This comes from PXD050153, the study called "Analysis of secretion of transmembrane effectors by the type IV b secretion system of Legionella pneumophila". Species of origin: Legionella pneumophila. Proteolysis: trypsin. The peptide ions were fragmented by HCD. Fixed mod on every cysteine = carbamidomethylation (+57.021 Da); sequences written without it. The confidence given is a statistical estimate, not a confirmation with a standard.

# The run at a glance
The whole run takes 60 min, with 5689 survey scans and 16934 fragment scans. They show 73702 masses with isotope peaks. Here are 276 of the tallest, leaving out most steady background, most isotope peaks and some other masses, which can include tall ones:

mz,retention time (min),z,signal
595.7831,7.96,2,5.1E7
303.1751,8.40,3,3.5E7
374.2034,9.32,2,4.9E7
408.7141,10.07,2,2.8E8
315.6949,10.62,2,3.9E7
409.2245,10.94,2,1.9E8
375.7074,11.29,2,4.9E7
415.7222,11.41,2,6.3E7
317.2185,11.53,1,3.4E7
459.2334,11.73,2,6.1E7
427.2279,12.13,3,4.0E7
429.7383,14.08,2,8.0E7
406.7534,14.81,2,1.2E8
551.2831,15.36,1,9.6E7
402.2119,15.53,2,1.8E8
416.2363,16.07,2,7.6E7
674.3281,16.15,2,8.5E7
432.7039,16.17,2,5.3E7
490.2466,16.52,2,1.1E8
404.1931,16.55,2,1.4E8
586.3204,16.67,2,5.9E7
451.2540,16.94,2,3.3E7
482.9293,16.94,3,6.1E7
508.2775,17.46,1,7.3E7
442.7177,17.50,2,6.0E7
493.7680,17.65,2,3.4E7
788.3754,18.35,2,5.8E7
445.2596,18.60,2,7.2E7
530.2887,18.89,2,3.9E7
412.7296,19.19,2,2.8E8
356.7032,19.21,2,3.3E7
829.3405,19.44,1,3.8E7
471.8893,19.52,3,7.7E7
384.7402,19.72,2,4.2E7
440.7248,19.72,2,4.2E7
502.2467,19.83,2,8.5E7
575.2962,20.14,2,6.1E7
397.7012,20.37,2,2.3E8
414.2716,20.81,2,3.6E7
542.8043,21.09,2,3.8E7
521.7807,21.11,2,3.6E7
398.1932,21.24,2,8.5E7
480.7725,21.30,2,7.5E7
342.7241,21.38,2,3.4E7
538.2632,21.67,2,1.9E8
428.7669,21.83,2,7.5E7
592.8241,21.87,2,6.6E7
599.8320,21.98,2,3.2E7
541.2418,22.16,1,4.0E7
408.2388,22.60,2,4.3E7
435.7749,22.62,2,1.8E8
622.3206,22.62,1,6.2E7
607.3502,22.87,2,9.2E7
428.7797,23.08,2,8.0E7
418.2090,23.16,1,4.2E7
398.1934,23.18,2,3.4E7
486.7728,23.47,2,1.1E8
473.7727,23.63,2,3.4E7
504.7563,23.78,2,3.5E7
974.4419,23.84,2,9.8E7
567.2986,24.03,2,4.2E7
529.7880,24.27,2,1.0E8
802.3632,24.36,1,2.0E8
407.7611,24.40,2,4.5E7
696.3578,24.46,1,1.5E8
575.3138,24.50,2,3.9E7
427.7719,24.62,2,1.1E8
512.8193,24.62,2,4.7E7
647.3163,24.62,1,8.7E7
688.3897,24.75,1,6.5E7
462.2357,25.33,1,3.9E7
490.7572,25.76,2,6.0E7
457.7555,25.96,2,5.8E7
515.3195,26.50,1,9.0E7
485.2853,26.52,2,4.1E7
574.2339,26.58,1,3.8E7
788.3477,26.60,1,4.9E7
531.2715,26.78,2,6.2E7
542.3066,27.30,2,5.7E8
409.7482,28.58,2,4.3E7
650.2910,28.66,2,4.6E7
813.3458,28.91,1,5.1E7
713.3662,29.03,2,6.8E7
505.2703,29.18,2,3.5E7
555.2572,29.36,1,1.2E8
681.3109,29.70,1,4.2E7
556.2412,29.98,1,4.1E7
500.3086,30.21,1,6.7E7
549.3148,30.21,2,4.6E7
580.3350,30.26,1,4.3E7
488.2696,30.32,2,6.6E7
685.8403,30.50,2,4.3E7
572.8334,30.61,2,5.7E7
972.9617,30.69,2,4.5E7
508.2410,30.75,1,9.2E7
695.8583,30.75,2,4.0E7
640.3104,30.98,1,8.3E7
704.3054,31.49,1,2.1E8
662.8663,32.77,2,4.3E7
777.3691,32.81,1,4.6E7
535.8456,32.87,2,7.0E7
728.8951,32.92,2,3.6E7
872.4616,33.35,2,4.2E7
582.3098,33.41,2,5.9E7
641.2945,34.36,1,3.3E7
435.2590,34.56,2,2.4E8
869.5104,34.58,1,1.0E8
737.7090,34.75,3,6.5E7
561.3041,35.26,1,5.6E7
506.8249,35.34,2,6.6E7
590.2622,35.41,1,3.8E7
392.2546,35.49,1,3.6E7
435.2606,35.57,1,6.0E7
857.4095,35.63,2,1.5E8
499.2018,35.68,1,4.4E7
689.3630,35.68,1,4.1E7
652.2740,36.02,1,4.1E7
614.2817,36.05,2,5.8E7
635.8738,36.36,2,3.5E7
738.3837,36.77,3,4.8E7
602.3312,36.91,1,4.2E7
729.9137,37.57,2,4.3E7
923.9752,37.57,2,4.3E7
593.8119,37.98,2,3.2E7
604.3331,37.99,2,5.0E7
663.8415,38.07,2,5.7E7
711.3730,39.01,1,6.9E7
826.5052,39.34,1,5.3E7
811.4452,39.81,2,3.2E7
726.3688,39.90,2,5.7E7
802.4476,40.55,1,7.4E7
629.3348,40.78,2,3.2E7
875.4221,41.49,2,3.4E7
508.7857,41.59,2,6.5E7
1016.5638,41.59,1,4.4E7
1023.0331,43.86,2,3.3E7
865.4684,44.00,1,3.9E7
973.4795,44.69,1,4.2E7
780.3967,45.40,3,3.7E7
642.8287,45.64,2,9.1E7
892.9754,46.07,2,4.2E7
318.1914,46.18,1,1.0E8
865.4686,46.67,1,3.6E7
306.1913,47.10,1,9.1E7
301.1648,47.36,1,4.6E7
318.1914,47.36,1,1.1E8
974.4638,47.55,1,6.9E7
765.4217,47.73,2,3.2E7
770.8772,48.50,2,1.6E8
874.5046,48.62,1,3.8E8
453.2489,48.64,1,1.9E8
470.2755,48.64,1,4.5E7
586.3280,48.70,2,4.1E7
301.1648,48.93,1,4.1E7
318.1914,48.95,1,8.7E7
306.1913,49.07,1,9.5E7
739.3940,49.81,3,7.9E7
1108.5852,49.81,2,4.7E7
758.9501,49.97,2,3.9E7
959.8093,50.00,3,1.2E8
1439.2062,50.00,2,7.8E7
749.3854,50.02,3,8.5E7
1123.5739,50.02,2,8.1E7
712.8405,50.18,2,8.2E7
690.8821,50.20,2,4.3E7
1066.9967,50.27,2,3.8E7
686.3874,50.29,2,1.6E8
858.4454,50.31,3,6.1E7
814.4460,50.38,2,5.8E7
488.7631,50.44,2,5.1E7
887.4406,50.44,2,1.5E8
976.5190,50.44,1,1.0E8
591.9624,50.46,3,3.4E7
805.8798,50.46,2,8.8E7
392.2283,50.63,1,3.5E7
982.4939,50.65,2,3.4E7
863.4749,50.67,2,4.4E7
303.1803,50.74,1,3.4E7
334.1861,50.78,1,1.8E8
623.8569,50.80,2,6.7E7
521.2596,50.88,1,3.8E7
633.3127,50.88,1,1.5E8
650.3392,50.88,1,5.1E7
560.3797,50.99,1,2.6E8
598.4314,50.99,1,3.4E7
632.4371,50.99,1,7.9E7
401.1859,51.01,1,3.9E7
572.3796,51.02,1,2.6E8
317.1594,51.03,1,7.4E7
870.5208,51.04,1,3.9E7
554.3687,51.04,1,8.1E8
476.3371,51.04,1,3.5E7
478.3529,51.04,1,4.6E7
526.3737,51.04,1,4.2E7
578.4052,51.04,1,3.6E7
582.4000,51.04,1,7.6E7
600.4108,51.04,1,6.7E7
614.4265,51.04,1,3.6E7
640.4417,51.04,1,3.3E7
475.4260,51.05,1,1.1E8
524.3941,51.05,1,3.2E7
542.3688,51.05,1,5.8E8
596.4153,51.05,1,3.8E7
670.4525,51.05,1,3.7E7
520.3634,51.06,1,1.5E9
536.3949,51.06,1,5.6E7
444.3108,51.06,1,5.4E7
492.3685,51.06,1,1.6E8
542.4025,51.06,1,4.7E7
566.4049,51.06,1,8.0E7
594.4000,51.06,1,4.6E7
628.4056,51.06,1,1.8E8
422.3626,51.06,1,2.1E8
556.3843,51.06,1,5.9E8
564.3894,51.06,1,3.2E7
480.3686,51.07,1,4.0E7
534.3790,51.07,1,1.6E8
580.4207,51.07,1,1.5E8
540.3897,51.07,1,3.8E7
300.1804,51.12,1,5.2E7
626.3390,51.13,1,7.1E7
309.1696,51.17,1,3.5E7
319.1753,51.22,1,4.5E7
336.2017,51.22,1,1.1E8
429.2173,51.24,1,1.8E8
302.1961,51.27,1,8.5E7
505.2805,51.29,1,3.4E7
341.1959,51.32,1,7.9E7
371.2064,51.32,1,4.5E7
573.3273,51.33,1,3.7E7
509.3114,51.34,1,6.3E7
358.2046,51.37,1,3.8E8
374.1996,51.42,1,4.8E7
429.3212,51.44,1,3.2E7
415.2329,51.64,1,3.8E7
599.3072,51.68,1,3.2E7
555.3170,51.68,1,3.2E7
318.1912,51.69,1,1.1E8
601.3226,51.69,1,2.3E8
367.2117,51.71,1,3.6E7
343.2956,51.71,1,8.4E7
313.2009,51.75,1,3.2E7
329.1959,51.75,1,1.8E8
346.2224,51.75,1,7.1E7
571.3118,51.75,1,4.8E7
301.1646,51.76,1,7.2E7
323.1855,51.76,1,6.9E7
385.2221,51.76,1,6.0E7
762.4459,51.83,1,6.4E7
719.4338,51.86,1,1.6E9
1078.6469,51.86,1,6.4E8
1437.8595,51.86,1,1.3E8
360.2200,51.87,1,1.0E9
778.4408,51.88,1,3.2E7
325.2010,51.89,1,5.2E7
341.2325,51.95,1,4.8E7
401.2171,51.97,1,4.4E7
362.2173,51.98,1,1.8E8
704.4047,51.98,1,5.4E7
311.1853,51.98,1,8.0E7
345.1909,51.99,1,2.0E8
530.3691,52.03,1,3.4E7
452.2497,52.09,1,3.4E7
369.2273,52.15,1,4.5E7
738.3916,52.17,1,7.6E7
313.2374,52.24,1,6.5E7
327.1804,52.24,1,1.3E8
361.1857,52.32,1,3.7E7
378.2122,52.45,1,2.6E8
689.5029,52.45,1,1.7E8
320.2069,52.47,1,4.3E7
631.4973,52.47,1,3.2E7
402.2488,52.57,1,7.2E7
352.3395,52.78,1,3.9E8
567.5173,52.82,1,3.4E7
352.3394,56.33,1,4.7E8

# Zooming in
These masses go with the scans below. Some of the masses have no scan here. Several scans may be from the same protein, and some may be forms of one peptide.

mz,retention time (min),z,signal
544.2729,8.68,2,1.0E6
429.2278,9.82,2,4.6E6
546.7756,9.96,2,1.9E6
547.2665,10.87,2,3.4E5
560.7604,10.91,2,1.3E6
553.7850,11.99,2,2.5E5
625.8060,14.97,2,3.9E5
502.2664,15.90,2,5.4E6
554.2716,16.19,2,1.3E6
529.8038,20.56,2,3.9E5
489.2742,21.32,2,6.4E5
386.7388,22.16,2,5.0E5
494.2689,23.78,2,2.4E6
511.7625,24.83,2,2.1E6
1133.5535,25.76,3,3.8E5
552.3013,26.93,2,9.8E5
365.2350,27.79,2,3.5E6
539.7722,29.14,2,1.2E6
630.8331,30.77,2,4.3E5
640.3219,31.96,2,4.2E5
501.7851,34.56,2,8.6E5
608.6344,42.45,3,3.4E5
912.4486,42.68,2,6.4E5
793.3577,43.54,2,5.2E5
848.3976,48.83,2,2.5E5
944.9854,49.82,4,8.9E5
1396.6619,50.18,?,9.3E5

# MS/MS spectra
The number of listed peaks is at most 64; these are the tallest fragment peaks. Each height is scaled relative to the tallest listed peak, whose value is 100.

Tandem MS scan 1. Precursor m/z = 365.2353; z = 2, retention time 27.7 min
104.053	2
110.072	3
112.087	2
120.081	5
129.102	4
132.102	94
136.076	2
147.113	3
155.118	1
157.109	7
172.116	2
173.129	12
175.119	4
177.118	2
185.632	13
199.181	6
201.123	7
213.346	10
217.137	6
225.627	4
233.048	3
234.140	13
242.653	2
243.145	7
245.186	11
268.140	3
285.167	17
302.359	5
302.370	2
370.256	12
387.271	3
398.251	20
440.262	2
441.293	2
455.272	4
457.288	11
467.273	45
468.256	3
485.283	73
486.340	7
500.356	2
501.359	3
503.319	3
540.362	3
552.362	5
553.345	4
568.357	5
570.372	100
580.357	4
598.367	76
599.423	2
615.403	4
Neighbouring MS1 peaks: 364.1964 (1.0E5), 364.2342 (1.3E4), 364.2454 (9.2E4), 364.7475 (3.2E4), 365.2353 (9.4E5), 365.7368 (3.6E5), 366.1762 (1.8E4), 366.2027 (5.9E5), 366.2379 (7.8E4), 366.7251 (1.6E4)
Marked peaks: nothing assigned
Hits: not identified

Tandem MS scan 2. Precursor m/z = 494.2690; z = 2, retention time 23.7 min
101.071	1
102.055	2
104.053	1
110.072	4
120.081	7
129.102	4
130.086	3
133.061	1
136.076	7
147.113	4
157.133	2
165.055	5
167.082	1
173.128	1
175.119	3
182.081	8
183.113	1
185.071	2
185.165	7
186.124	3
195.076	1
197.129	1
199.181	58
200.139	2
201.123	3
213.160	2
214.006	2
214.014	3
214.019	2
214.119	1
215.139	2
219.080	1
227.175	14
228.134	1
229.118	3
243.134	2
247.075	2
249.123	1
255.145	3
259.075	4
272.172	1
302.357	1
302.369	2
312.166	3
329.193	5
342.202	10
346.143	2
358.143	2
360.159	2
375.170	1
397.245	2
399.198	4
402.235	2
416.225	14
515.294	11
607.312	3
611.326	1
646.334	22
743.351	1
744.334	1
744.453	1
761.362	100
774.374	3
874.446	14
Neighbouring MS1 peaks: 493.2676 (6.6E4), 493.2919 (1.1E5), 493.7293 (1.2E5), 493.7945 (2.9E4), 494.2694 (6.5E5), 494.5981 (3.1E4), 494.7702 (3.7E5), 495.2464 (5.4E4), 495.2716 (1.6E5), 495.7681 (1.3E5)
Marked peaks:
imm M: 104.053
y1: 175.119
a2: 199.181
internal ID-CO: 201.123
internal DM-CO: 219.080
b2: 227.175
internal ID: 229.118
internal DM: 247.075
y2-NH3: 255.145
y2: 272.172
y3-NH3: 312.166
y3: 329.193
b3: 342.202
internal DMV: 346.143
internal IDM: 360.159
internal MVSG: 375.170
y4-NH3: 399.198
y4: 416.225
y5: 515.294
y6: 646.334
y7-H2O: 743.351
y7-NH3: 744.334
y7: 761.362
y8: 874.446
Hits:
1. IIDMVSGPR 0.99

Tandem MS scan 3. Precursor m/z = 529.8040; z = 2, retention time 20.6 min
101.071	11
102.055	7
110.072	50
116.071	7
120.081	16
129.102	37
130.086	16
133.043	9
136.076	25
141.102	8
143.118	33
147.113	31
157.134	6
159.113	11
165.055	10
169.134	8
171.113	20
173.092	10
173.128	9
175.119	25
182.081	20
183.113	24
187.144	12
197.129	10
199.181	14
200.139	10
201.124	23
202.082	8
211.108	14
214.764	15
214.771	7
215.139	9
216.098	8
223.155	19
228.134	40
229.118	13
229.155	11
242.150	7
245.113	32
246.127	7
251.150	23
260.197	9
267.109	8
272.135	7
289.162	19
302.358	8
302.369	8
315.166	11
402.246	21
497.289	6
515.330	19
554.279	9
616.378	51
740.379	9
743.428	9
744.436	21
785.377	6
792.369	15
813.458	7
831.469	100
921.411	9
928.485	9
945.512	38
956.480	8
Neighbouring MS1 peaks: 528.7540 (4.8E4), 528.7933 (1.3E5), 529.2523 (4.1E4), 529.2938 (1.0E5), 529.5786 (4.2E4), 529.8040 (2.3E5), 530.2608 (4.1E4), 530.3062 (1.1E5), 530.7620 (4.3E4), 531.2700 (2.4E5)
Marked peaks:
imm Q: 101.071
y1: 175.119
a2: 200.139
b2-NH3: 211.108
b2: 228.134
y2-NH3: 272.135
y2: 289.162
b3: 315.166
y3: 402.246
y4: 515.330
y5: 616.378
y6: 744.436
y7-H2O: 813.458
y7: 831.469
y8-NH3: 928.485
y8: 945.512
Hits:
1. INSQTLLNR 0.99

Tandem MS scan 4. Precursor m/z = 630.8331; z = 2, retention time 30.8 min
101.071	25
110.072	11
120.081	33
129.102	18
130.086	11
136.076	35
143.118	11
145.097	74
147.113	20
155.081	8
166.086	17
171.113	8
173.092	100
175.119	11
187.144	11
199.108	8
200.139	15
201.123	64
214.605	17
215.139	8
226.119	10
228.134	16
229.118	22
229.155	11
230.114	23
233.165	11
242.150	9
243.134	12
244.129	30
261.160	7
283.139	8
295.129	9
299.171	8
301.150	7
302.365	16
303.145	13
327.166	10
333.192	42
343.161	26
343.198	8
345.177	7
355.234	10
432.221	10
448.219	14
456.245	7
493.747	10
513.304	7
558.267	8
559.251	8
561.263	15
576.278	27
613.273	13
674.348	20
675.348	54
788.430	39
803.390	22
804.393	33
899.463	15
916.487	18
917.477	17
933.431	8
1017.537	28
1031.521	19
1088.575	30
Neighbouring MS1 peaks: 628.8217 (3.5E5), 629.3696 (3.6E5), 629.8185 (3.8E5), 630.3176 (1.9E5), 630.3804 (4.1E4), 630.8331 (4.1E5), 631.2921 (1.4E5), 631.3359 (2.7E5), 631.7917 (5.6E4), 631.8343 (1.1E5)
Marked peaks:
imm Q: 101.071
y1-H2O: 129.102
y1-NH3: 130.086
a2: 145.097
y1: 147.113
b2-H2O: 155.081
b2: 173.092
internal VQ-CO: 200.139
b3-H2O: 226.119
internal VQ: 228.134
internal TQ: 230.114
internal QL: 242.150
b3: 244.129
internal ATQ-H2O: 283.139
internal ATQ: 301.150
b4-H2O: 327.166
y2: 333.192
internal VQD: 343.161
internal TQL: 343.198
b4: 345.177
y3: 448.219
internal LVQD: 456.245
y4-H2O: 558.267
y4-NH3: 559.251
y4: 576.278
y5: 675.348
y6: 788.430
y7-NH3: 899.463
y7: 916.487
y8: 1017.537
y9: 1088.575
Hits:
1. TAATQLVQDWK 0.99

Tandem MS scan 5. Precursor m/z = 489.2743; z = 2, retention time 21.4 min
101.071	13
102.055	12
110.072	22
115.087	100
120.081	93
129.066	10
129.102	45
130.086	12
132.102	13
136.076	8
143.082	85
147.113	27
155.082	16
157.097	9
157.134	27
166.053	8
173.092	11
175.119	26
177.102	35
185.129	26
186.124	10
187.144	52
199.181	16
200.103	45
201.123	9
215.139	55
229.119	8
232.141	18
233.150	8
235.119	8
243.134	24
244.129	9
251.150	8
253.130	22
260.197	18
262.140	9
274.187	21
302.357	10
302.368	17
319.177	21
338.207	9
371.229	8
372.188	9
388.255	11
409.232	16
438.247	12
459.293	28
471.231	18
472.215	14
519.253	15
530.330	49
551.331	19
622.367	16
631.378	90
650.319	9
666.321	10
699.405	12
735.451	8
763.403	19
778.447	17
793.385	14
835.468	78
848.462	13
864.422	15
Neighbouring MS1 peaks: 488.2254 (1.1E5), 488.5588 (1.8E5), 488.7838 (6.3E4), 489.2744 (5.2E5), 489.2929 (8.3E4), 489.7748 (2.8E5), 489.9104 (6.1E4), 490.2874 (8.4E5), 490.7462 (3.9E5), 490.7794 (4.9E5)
Marked peaks:
imm Q: 101.071
a2: 115.087
imm F: 120.081
internal AG: 129.066
y1-H2O: 129.102
y1-NH3: 130.086
b2: 143.082
y1: 147.113
internal TA-H2O: 155.082
internal TA: 173.092
b3: 200.103
internal TAA: 244.129
y2: 260.197
y3-NH3: 371.229
internal TAAQ: 372.188
y3: 388.255
y8-H2O²⁺: 409.232
y4: 459.293
b6: 519.253
y5: 530.330
y6: 631.378
y7: 778.447
y8: 835.468
Hits:
1. AAGFTAAQLK 0.99

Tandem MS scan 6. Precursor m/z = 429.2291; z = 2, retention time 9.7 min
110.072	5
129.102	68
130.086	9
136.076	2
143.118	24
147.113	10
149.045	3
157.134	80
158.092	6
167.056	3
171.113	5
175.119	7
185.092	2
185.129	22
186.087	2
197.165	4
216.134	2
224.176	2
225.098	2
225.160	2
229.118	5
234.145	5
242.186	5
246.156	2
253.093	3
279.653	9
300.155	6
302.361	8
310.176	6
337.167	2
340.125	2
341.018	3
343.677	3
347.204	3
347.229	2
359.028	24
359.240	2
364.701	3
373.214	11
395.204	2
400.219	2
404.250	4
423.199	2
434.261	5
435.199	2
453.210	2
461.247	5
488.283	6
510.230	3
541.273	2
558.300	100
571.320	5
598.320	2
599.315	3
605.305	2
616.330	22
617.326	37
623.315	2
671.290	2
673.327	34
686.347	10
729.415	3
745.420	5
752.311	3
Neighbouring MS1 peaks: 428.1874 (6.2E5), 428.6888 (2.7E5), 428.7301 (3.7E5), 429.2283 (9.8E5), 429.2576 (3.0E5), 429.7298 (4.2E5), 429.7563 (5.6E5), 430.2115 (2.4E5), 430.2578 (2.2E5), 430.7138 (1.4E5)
Marked peaks:
a2: 157.134
y1-NH3: 158.092
y1: 175.119
b2: 185.129
internal ID: 229.118
y2: 246.156
y5²⁺: 279.653
b3: 300.155
y6²⁺: 337.167
y3: 347.204
y4: 461.247
y5-NH3: 541.273
y5: 558.300
y6: 673.327
Hits:
1. AIDPNTAR 0.99

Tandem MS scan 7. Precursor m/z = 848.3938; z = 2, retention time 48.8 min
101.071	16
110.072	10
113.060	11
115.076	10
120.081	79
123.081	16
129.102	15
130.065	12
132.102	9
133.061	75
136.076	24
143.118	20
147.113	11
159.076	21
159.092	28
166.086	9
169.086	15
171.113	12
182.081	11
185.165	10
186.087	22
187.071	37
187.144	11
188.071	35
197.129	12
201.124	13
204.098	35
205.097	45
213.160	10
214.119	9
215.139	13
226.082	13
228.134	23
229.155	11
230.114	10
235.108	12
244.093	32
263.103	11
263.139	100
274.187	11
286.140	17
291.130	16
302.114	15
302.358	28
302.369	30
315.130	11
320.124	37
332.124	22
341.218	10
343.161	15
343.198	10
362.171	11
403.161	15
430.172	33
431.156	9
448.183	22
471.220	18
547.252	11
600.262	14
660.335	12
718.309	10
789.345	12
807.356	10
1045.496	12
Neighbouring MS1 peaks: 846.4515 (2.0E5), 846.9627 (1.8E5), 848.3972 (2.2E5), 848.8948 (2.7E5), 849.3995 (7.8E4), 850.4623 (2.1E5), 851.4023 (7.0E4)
Marked peaks:
imm Q: 101.071
imm W: 159.092
y1: 205.097
y2-H2O: 302.114
y2: 320.124
y3-H2O: 430.172
y3-NH3: 431.156
y3: 448.183
y4: 547.252
y5: 660.335
b7-H2O: 718.309
b8-H2O: 789.345
b8: 807.356
Hits:
1. TSDM(+15.99)LTAATQLVQDW 0.90

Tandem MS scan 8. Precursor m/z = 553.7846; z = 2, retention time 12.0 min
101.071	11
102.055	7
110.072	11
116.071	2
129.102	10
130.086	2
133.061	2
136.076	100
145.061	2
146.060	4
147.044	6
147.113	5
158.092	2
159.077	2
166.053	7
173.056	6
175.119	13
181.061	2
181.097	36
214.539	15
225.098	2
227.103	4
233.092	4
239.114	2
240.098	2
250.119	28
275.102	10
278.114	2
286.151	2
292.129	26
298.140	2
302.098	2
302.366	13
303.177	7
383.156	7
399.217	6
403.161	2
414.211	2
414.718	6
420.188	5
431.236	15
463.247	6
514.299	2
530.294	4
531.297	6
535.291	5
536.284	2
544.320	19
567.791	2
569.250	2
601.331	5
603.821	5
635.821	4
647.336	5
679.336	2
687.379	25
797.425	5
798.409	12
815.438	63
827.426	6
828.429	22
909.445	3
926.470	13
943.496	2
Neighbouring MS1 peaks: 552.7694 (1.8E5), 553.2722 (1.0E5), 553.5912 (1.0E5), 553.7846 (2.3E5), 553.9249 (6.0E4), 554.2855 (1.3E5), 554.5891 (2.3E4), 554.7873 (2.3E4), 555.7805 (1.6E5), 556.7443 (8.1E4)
Marked peaks:
imm Q: 101.071
imm Y: 136.076
y1-NH3: 158.092
y1: 175.119
b2-NH3: 275.102
y2-NH3: 286.151
b2: 292.129
y2: 303.177
y6-H2O²⁺: 399.217
b3-NH3: 403.161
y3-NH3: 414.211
b3: 420.188
y3: 431.236
y7-H2O²⁺: 463.247
y4: 544.320
y5: 687.379
y6-H2O: 797.425
y6-NH3: 798.409
y6: 815.438
y7-NH3: 926.470
y7: 943.496
Hits:
1. YQQE(+14.02)IQQR 0.90

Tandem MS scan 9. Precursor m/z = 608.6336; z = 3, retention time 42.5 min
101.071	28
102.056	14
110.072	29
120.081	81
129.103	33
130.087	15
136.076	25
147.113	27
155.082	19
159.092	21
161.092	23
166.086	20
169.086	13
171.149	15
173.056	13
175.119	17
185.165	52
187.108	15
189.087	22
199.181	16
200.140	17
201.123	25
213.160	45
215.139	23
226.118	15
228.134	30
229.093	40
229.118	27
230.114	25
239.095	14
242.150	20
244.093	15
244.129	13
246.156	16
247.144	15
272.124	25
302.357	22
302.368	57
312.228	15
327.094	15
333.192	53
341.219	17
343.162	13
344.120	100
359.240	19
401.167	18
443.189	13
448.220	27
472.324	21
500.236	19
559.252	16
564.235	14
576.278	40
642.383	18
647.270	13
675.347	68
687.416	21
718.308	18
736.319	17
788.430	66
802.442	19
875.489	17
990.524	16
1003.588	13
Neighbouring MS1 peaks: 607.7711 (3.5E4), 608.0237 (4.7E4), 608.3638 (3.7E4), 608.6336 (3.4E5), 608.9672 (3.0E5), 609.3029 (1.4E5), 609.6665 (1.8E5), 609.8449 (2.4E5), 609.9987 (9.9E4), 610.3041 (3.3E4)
Relative to scan 7, the neutral mass is about 128.11 Da heavier. Moved by the same mass: scan 7's y2 to 448.220 (y3 here), y3 to 576.278 (y4 here), y4 to 675.347 (y5 here), y5 to 788.430 (y6 here).
Marked peaks:
imm Q: 101.071
y1-H2O: 129.103
y1-NH3: 130.087
y1: 147.113
imm W: 159.092
a2: 161.092
b2: 189.087
internal TAA-H2O: 226.118
internal TAA: 244.129
y2: 333.192
internal QLV: 341.219
internal VQD: 343.162
y3: 448.220
b5-CH4SO: 500.236
y4-NH3: 559.252
b5: 564.235
y4: 576.278
b6-H2O: 647.270
y5: 675.347
b7-H2O: 718.308
b7: 736.319
y6: 788.430
Hits:
1. TSDM(+15.99)LTAATQLVQDWK 0.99

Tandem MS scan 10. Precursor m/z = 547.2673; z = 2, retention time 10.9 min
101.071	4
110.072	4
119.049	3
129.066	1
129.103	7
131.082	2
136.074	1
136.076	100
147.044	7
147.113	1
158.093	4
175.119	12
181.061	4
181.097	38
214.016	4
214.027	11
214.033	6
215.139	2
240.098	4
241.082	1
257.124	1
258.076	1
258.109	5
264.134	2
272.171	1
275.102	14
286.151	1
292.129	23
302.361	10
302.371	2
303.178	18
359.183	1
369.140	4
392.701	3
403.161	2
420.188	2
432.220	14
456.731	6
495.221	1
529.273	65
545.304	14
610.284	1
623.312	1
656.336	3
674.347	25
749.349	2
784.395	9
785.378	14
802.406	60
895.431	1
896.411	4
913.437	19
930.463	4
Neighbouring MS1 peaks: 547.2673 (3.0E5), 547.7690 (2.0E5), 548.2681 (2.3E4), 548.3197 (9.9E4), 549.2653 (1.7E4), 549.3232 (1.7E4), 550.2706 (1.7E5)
Relative to scan 8, this peptide measures about 13.03 Da lighter. Recurring here: scan 8's b2, b3, y1 and y2. Shifted by that mass: that scan's y5 to 674.347, y6 to 802.406, y7 to 930.463.
Marked peaks:
imm Q: 101.071
imm Y: 136.076
y1-NH3: 158.093
y1: 175.119
internal QE-H2O: 240.098
internal QQ: 257.124
internal QE: 258.109
a2: 264.134
b2-NH3: 275.102
y2-NH3: 286.151
b2: 292.129
y2: 303.178
y6-H2O²⁺: 392.701
b3-NH3: 403.161
b3: 420.188
y3: 432.220
y7-H2O²⁺: 456.731
y4: 545.304
y5-H2O: 656.336
y5: 674.347
y6-H2O: 784.395
y6-NH3: 785.378
y6: 802.406
y7-NH3: 913.437
y7: 930.463
Hits:
1. YQQEIQ(+0.98)QR 0.98

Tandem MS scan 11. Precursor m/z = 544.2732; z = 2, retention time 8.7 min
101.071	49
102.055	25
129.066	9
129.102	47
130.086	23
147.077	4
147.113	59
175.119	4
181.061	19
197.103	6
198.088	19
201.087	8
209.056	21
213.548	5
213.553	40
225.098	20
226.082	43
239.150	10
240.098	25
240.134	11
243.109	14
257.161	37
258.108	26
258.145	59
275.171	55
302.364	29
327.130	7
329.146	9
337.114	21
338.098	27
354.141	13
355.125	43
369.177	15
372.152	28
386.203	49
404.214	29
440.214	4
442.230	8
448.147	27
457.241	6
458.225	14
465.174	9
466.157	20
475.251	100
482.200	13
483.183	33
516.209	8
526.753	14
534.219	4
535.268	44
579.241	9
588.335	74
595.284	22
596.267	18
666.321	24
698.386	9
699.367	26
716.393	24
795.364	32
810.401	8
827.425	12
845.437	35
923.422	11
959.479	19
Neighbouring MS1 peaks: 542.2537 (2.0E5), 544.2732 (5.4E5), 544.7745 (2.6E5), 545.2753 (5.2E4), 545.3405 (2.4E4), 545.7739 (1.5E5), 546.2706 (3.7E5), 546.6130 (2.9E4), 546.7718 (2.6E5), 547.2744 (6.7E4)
Marked peaks:
a1: 101.071
imm E: 102.055
y1-H2O: 129.102
y1-NH3: 130.086
y1: 147.113
internal AE: 201.087
b2-H2O: 225.098
b2-NH3: 226.082
internal EQ-H2O: 240.098
b2: 243.109
y2-H2O: 257.161
internal EQ: 258.108
y2-NH3: 258.145
y2: 275.171
internal AEQ: 329.146
b3-H2O: 354.141
b3-NH3: 355.125
b3: 372.152
y3-H2O: 386.203
y3: 404.214
internal EQLA: 442.230
y4-H2O: 457.241
y4-NH3: 458.225
y4: 475.251
b4-H2O: 482.200
b4-NH3: 483.183
precursor-H2O²⁺: 535.268
y5: 588.335
b5-H2O: 595.284
b5-NH3: 596.267
b6-H2O: 666.321
y6-H2O: 698.386
y6-NH3: 699.367
y6: 716.393
b7-H2O: 795.364
y7-H2O: 827.425
y7: 845.437
b8-H2O: 923.422
y8: 959.479
Hits:
1. QNEQLAEQK 0.99

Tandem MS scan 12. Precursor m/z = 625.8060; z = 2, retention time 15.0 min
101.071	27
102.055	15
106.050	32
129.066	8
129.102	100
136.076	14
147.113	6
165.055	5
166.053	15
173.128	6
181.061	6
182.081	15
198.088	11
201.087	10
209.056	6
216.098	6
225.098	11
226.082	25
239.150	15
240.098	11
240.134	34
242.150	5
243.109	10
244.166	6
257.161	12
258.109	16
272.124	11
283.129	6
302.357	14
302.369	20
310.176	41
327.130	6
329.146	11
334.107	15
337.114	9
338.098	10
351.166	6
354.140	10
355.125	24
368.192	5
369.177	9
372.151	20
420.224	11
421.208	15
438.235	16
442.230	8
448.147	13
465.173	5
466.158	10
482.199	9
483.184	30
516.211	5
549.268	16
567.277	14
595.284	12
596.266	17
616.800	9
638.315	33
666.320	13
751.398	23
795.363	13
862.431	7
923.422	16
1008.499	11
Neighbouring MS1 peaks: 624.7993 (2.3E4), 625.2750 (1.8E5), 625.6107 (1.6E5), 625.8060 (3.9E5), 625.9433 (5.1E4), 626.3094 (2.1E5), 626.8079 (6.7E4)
Compared with scan 11, this peptide measures about 163.07 Da heavier. The peaks in common include scan 11's b2 and b3. Moved by the same mass: that scan's y1 to 310.176 (y2 here), y2 to 438.235 (y3 here), y3 to 567.277 (y4 here), y4 to 638.315 (y5 here), y5 to 751.398 (y6 here).
Marked peaks:
a1: 101.071
imm E: 102.055
imm Y: 136.076
y1: 182.081
internal AE: 201.087
b2-H2O: 225.098
b2-NH3: 226.082
internal EQ-H2O: 240.098
internal QL: 242.150
b2: 243.109
internal QK: 257.161
internal EQ: 258.109
y2: 310.176
internal AEQ: 329.146
b3-H2O: 354.140
b3-NH3: 355.125
b3: 372.151
y3-H2O: 420.224
y3-NH3: 421.208
y3: 438.235
internal EQLA: 442.230
b4-H2O: 482.199
b4-NH3: 483.184
y4-H2O: 549.268
y4: 567.277
b5-H2O: 595.284
b5-NH3: 596.266
precursor-H2O²⁺: 616.800
y5: 638.315
b6-H2O: 666.320
y6: 751.398
b7-H2O: 795.363
y7-NH3: 862.431
b8-H2O: 923.422
y8: 1008.499
Hits:
1. QNEQLAEQKY 0.99

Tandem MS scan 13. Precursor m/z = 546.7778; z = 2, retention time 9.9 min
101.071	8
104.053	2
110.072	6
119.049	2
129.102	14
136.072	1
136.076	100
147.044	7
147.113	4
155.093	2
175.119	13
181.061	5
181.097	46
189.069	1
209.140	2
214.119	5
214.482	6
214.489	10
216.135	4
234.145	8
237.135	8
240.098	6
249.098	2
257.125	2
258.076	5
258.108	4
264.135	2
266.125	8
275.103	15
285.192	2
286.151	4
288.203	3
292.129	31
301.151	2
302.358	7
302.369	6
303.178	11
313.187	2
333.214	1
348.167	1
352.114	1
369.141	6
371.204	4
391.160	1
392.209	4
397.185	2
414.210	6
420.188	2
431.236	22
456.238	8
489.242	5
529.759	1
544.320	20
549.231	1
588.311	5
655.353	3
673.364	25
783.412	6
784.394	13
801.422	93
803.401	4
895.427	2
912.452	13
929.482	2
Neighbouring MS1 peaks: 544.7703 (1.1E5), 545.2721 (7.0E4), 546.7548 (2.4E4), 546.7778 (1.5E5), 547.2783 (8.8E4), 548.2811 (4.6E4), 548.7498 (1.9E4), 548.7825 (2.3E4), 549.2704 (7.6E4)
Relative to scan 10, this peptide measures about 0.98 Da lighter. The peaks in common include that scan's b2, b3, y1 and y2. Shifted by that mass: that scan's y3 to 431.236, y4 to 544.320, y5 to 673.364, y6 to 801.422, y7 to 929.482.
Marked peaks:
imm Q: 101.071
imm Y: 136.076
y1: 175.119
internal QE-H2O: 240.098
internal QQ: 257.125
internal QE: 258.108
a2: 264.135
b2-NH3: 275.103
y2-NH3: 286.151
b2: 292.129
y2: 303.178
y6-H2O²⁺: 392.209
y3-NH3: 414.210
b3: 420.188
y3: 431.236
y7-H2O²⁺: 456.238
y4: 544.320
b4: 549.231
y5-H2O: 655.353
y5: 673.364
y6-H2O: 783.412
y6-NH3: 784.394
y6: 801.422
y7-NH3: 912.452
y7: 929.482
Hits:
1. YQQEIQQR 0.99

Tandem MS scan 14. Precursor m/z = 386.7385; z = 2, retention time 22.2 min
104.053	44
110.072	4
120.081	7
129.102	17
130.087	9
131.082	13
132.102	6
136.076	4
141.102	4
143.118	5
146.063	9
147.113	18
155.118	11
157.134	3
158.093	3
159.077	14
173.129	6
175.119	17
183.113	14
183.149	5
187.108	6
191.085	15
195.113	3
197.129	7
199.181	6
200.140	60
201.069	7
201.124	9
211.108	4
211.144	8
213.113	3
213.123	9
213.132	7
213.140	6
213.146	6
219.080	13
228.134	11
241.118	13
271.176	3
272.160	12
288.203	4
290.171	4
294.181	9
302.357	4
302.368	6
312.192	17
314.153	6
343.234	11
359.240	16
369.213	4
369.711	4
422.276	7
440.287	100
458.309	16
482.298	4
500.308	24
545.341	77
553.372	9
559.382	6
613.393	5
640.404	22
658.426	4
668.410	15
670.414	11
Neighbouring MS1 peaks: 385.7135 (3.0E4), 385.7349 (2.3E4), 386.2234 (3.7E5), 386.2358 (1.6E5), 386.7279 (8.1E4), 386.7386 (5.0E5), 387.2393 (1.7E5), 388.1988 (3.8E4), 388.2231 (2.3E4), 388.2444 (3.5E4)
Marked peaks:
y1-NH3: 158.093
y1: 175.119
a2: 200.140
b2-NH3: 211.108
b2: 228.134
y2-NH3: 271.176
y2: 288.203
y3: 359.240
y4: 458.309
y5: 545.341
y6: 658.426
Hits:
1. NLSVALR 0.99

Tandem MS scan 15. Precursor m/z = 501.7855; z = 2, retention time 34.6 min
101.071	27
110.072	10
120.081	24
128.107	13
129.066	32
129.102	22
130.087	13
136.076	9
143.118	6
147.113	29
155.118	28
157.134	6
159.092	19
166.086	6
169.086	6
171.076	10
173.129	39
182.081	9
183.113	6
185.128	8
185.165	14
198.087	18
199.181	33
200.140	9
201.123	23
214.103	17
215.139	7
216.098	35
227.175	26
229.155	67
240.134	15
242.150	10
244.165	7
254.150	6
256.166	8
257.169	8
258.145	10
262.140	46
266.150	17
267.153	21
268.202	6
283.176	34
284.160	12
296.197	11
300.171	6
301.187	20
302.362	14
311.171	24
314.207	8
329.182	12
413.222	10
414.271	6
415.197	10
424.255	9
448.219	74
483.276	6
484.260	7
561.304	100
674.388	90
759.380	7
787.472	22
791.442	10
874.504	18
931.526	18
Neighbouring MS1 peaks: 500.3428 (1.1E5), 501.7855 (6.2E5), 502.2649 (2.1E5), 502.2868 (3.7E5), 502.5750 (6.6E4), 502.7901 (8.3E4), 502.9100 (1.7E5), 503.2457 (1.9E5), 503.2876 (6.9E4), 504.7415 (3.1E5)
Marked peaks:
a2: 101.071
b2: 129.066
y1-H2O: 129.102
y1-NH3: 130.087
y1: 147.113
imm W: 159.092
internal SL-CO: 173.129
internal SL-H2O: 183.113
b3-H2O: 198.087
internal LI-CO: 199.181
internal SL: 201.123
b3: 216.098
internal LI: 227.175
internal GSL-H2O: 240.134
internal GSL: 258.145
y2: 262.140
internal SLI-H2O: 296.197
internal IW: 300.171
a4: 301.187
b4-H2O: 311.171
internal SLI: 314.207
b4: 329.182
internal IWD: 415.197
b5-H2O: 424.255
y3: 448.219
y4: 561.304
y5: 674.388
y6: 787.472
y7: 874.504
y8: 931.526
Hits:
1. AGSLIIWDK 0.99

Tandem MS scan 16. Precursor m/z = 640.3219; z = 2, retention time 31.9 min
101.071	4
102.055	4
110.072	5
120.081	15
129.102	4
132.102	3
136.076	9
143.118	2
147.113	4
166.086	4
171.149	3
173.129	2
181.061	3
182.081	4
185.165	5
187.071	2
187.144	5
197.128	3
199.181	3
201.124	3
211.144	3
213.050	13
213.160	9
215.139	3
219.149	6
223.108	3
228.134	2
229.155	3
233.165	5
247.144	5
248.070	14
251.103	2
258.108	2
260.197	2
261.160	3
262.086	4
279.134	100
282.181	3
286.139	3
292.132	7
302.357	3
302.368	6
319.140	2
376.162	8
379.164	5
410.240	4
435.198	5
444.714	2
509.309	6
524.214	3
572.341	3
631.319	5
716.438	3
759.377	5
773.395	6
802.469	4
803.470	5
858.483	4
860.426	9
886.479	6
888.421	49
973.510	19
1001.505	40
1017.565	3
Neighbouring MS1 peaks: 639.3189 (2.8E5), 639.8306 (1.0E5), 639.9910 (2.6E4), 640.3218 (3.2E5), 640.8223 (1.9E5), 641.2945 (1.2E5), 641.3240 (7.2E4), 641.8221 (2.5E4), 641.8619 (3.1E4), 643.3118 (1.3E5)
Marked peaks:
imm Q: 101.071
imm E: 102.055
imm Y: 136.076
y1: 182.081
internal PV: 197.128
internal LP: 211.144
internal VQ: 228.134
a2: 251.103
internal QE: 258.108
y2: 279.134
b3: 435.198
b7²⁺: 444.714
b5: 631.319
b6: 759.377
a7: 860.426
b7: 888.421
a8: 973.510
b8: 1001.505
Hits:
1. DYRPVQELPY 0.99

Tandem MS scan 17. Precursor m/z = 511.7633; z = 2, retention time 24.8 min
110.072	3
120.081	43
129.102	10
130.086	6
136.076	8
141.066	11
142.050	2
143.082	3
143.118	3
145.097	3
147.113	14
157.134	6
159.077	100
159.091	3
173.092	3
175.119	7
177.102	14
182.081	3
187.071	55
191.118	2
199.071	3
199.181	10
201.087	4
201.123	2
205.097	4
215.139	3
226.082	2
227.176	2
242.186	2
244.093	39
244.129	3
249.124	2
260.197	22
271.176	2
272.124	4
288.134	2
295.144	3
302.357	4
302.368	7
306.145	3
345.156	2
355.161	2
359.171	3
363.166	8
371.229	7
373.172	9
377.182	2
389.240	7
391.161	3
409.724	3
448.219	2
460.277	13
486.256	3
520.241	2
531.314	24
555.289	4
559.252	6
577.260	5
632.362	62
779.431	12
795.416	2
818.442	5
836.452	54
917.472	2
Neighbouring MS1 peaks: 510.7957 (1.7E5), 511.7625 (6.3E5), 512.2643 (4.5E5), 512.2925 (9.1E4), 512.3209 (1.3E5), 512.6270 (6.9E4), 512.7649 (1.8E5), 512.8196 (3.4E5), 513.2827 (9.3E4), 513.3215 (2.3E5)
Marked peaks:
imm F: 120.081
y1-H2O: 129.102
y1-NH3: 130.086
internal AA: 143.082
internal TA-CO: 145.097
y1: 147.113
a2: 159.077
internal TA: 173.092
internal GF-CO: 177.102
b2: 187.071
internal AE: 201.087
internal GF: 205.097
b3-H2O: 226.082
y2-H2O: 242.186
b3: 244.093
internal TAA: 244.129
internal FT: 249.124
y2: 260.197
internal AAE: 272.124
internal GFT-H2O: 288.134
internal GFT: 306.145
a4: 363.166
y3-H2O: 371.229
internal TAAE: 373.172
internal AGFT: 377.182
y3: 389.240
b4: 391.161
y8-H2O²⁺: 409.724
y4: 460.277
y5: 531.314
y6: 632.362
y7: 779.431
y8-H2O: 818.442
y8: 836.452
Hits:
1. DAGFTAAELK 0.99

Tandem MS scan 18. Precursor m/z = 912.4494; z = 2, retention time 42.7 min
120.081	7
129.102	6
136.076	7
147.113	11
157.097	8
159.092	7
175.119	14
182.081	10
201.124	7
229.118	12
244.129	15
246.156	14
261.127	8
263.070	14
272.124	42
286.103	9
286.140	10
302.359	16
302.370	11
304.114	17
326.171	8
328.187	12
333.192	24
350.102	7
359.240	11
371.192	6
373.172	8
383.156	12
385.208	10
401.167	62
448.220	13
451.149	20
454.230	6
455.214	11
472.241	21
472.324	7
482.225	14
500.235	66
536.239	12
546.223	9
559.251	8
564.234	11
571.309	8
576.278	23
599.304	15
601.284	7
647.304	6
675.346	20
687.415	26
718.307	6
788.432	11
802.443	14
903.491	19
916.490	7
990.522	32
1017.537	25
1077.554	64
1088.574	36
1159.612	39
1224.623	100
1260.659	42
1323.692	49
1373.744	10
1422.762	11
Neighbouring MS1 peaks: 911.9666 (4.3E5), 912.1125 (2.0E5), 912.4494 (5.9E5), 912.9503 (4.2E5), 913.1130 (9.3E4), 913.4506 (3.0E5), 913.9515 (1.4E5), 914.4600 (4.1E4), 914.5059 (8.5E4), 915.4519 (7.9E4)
The same neutral mass as scan 9, at another charge and at about the same time. Shared peaks include scan 9's b5, y1, y2, y3, y4, y5 and y6.
Marked peaks:
y1-H2O: 129.102
y1: 147.113
imm W: 159.092
internal TAA: 244.129
b3-H2O: 286.103
b3: 304.114
y2: 333.192
internal SDM(+15.99): 350.102
y3: 448.220
b4: 451.149
a5: 536.239
b5-H2O: 546.223
y4-NH3: 559.251
b5: 564.234
y10-H2O²⁺: 571.309
y4: 576.278
b6-CH4SO: 601.284
y5: 675.346
b7-H2O: 718.307
y6: 788.432
y7: 916.490
y8: 1017.537
y9: 1088.574
y10: 1159.612
y11: 1260.659
y12: 1373.744
Hits:
1. TSDM(+15.99)LTAATQLVQDWK 0.99
Another precursor seems to contribute: DGVEVVFSSTDSQLLAR (2+, m/z 911.96): y1 175.119, y2 246.156, b3 272.124, y3 359.240, b4 401.167, y4 472.324, b5 500.235, b6 599.304, y6 687.415, y7 802.443, y8 903.491, y9 990.522, y10 1077.554, y11 1224.623, y12 1323.692, y13 1422.762

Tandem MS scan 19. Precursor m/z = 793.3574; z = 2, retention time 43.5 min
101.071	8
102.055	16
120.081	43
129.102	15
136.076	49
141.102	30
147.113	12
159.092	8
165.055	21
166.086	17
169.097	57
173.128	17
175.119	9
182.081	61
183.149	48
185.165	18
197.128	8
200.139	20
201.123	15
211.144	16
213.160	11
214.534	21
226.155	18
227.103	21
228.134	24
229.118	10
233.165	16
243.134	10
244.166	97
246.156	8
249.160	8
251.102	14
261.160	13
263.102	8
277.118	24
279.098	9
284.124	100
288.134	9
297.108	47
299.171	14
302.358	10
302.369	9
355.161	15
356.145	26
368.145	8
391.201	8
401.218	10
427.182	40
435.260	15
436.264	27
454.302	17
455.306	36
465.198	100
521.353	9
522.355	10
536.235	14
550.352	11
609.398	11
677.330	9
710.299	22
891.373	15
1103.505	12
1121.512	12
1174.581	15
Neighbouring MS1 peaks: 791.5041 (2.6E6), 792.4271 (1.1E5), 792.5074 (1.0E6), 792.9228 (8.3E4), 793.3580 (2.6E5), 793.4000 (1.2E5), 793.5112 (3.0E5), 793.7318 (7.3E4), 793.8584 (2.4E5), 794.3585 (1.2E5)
Marked peaks:
imm E: 102.055
imm F: 120.081
imm Y: 136.076
y1: 182.081
a2: 233.165
b2: 261.160
y2-H2O: 279.098
internal PAD: 284.124
y2: 297.108
internal APAD: 355.161
internal EPE: 356.145
y3: 368.145
b4-H2O: 401.218
internal PEEA: 427.182
y4: 465.198
y5: 536.235
b6-H2O: 677.330
y8: 891.373
b10-H2O: 1103.505
b10: 1121.512
Hits:
1. LFGTFEPEEAPADY 0.99

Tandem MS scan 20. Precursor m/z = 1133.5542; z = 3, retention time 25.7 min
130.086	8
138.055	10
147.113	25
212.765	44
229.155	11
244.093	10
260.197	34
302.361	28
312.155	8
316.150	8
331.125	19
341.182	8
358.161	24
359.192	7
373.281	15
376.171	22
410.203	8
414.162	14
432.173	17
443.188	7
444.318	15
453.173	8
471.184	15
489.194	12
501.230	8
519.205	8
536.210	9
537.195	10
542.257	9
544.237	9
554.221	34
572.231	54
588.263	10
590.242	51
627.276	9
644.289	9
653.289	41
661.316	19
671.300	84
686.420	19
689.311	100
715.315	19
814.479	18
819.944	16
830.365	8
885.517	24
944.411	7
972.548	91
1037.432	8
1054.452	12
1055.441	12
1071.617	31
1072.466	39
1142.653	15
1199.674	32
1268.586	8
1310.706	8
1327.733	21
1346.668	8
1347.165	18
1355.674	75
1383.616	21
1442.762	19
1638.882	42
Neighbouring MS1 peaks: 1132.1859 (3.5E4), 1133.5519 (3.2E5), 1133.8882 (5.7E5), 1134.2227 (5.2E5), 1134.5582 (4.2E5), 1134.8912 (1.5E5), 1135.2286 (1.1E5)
Marked peaks:
y1-NH3: 130.086
y1: 147.113
internal DQ: 244.093
y2: 260.197
internal PVD: 312.155
internal SGGE: 331.125
y3: 373.281
b5-H2O: 414.162
b5: 432.173
y4: 444.318
b6: 519.205
b7-H2O: 572.231
b7: 590.242
a8: 661.316
b8-H2O: 671.300
y6: 686.420
b8: 689.311
y7: 814.479
y16²⁺: 819.944
y8: 885.517
y9: 972.548
y10: 1071.617
y11: 1142.653
y12: 1199.674
y13-NH3: 1310.706
y13: 1327.733
y28-H2O²⁺: 1346.668
y28-NH3²⁺: 1347.165
y28²⁺: 1355.674
y14: 1442.762
y16: 1638.882
Hits:
1. TSGGESAVPGTGTGTGSNNQPVDQGAVSAQNQAIIK 0.99

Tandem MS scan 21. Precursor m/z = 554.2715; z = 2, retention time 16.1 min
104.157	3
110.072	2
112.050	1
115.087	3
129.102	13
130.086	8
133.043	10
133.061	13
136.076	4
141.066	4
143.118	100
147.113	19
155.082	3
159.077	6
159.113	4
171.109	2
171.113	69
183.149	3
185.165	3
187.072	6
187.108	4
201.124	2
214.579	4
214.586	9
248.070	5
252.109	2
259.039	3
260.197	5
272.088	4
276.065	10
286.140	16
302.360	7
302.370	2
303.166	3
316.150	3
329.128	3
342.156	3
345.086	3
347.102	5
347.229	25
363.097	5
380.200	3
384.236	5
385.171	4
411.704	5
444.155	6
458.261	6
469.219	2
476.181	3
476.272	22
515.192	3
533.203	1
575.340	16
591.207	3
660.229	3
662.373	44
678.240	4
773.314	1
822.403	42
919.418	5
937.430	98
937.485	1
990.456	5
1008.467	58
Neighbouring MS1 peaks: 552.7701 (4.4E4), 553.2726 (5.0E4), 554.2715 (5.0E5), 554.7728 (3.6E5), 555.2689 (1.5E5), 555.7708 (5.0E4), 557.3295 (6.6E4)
Marked peaks:
y1-H2O: 129.102
y1-NH3: 130.086
imm C(cam): 133.043
a2: 143.118
y1: 147.113
internal AD-CO: 159.077
internal SV-CO: 159.113
b2: 171.113
internal AD: 187.072
internal SV: 187.108
internal SL: 201.124
internal CS: 248.070
y2: 260.197
internal DC: 276.065
b3: 286.140
internal SVE: 316.150
internal DCS-H2O: 345.086
internal ADC: 347.102
y3: 347.229
internal DCS: 363.097
y7²⁺: 411.704
y4-H2O: 458.261
y8²⁺: 469.219
internal CSVE: 476.181
y4: 476.272
b5-H2O: 515.192
b5: 533.203
y5: 575.340
y6: 662.373
y7: 822.403
y8-H2O: 919.418
y8: 937.430
y9-H2O: 990.456
y9: 1008.467
Hits:
1. VADCSVESLK 0.99

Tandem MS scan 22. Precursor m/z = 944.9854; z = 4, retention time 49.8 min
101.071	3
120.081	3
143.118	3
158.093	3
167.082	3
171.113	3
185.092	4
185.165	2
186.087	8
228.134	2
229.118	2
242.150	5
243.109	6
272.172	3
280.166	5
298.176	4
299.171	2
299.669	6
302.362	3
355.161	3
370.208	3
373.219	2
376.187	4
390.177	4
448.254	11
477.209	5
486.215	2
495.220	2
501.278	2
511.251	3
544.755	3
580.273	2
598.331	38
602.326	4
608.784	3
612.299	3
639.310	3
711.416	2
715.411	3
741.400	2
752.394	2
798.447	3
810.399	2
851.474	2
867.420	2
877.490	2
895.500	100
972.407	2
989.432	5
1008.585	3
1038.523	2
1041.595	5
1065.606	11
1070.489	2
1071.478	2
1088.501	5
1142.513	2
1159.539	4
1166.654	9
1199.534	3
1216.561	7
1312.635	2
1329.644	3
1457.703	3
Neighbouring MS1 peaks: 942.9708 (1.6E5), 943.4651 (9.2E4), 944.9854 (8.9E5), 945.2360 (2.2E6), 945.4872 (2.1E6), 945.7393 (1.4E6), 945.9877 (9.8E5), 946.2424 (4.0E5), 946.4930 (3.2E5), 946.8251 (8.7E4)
Marked peaks:
imm Q: 101.071
imm F: 120.081
internal AV-CO: 143.118
a2: 158.093
internal SP-H2O: 167.082
internal AV: 171.113
internal SP: 185.092
b2: 186.087
internal VAG: 228.134
internal DL: 229.118
internal LQ: 242.150
b3: 243.109
y2: 272.172
internal IPS-H2O: 280.166
internal IPS: 298.176
internal GLQ: 299.171
y6²⁺: 299.669
internal PQE: 355.161
internal LQQ: 370.208
y3: 373.219
b4: 390.177
y9²⁺: 448.254
b5: 477.209
y5: 501.278
y6: 598.331
internal PQESAV: 612.299
y7: 711.416
y8: 798.447
y9-H2O: 877.490
y9: 895.500
b10-NH3: 972.407
b10: 989.432
y10: 1008.585
y11: 1065.606
b11-H2O: 1070.489
b11-NH3: 1071.478
b11: 1088.501
b12-NH3: 1142.513
b12: 1159.539
y12: 1166.654
b13-NH3: 1199.534
b13: 1216.561
b14: 1329.644
b15: 1457.703
Hits:
1. NAGFSPQESAVAGLQGPDLQQLDSSITGIPSIPGATPR 0.99

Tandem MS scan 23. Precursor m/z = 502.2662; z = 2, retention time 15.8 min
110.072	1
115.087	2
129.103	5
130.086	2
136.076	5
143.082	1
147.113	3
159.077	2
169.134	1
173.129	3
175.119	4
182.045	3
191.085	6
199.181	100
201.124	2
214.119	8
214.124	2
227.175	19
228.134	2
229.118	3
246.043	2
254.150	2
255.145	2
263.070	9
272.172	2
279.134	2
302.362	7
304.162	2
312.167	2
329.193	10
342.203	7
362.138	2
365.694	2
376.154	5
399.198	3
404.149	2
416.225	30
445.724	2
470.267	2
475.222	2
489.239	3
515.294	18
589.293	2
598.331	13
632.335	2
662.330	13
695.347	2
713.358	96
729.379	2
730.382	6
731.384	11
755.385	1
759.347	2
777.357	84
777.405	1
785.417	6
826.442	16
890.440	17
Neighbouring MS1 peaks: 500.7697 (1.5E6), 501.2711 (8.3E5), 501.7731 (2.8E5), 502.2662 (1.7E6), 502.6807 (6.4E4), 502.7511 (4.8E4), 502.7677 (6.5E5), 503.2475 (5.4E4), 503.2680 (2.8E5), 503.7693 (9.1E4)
Against scan 2, this peptide measures about 15.99 Da heavier. Shared peaks include that scan's b2, b3, y1, y2, y3, y4 and y5. Moved by the same mass: that scan's y6 to 662.330, y7 to 777.357, y8 to 890.440.
Marked peaks:
y1: 175.119
a2: 199.181
internal ID-CO: 201.124
b2: 227.175
internal ID: 229.118
y2-NH3: 255.145
internal DM(+15.99): 263.070
y2: 272.172
y3-NH3: 312.167
y3: 329.193
b3: 342.203
internal DM(+15.99)V: 362.138
internal IDM(+15.99): 376.154
y4-NH3: 399.198
y4: 416.225
y8²⁺: 445.724
precursor-CH4SO²⁺: 470.267
internal IDM(+15.99)V: 475.222
b4: 489.239
y5: 515.294
y6-CH4SO: 598.331
y6: 662.330
y7-CH4SO: 713.358
y7-H2O: 759.347
y7: 777.357
y8-CH4SO: 826.442
y8: 890.440
Hits:
1. IIDM(+15.99)VSGPR 0.99

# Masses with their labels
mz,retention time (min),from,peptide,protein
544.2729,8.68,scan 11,QNEQLAEQK,icmE
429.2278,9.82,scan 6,AIDPNTAR,icmE
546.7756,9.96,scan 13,YQQEIQQR,icmE
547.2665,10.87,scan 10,YQQEIQ(+0.98)QR,icmE
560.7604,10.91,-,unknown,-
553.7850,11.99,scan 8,YQQE(+14.02)IQQR,icmE
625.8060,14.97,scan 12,QNEQLAEQKY,icmE
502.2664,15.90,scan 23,IIDM(+15.99)VSGPR,Lysosomal dipeptide transporter MFSD1 (A0A2S6FBV6)
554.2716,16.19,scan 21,VADCSVESLK,icmE
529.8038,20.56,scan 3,INSQTLLNR,Autotransporter outer membrane beta-barrel domain-containing protein (A0AAN5PZF5)
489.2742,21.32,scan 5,AAGFTAAQLK,icmE
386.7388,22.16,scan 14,NLSVALR,Sterol desaturase family protein (A0AAN5T1Q5)
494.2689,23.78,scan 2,IIDMVSGPR,Lysosomal dipeptide transporter MFSD1 (A0A2S6FBV6)
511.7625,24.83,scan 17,DAGFTAAELK,icmE
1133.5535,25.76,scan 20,TSGGESAVPGTGTGTGSNNQPVDQGAVSAQNQAIIK,icmE
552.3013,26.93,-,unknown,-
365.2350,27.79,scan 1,unknown,-
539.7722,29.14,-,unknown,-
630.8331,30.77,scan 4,TAATQLVQDWK,icmE
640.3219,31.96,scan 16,DYRPVQELPY,TolC family protein (A0AAP3HG09)
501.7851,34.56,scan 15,AGSLIIWDK,Sterol desaturase family protein (A0AAN5T1Q5)
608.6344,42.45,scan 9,TSDM(+15.99)LTAATQLVQDWK,icmE
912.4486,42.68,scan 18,TSDM(+15.99)LTAATQLVQDWK,icmE
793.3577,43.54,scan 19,LFGTFEPEEAPADY,Sterol desaturase family protein (A0AAN5T1Q5)
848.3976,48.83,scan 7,TSDM(+15.99)LTAATQLVQDW,icmE
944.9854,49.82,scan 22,NAGFSPQESAVAGLQGPDLQQLDSSITGIPSIPGATPR,icmE
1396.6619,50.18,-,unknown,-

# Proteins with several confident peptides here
- Scans 4, 5, 6, 7, 8, 9, 10, 11, 12, 13, 17, 18, 20, 21 and 22: 12 peptides of IcmE protein (icmE, O53087). These scans cover residues 520-529, 564-573, 624-633, 724-761, 781-813, 829-864 and 934-941 of its 1048 residues.
- Scans 14, 15 and 19: 3 peptides of Sterol desaturase family protein (JBJ86_10700, A0AAN5T1Q5). These scans cover residues 120-126 and 203-225 of its 400 residues.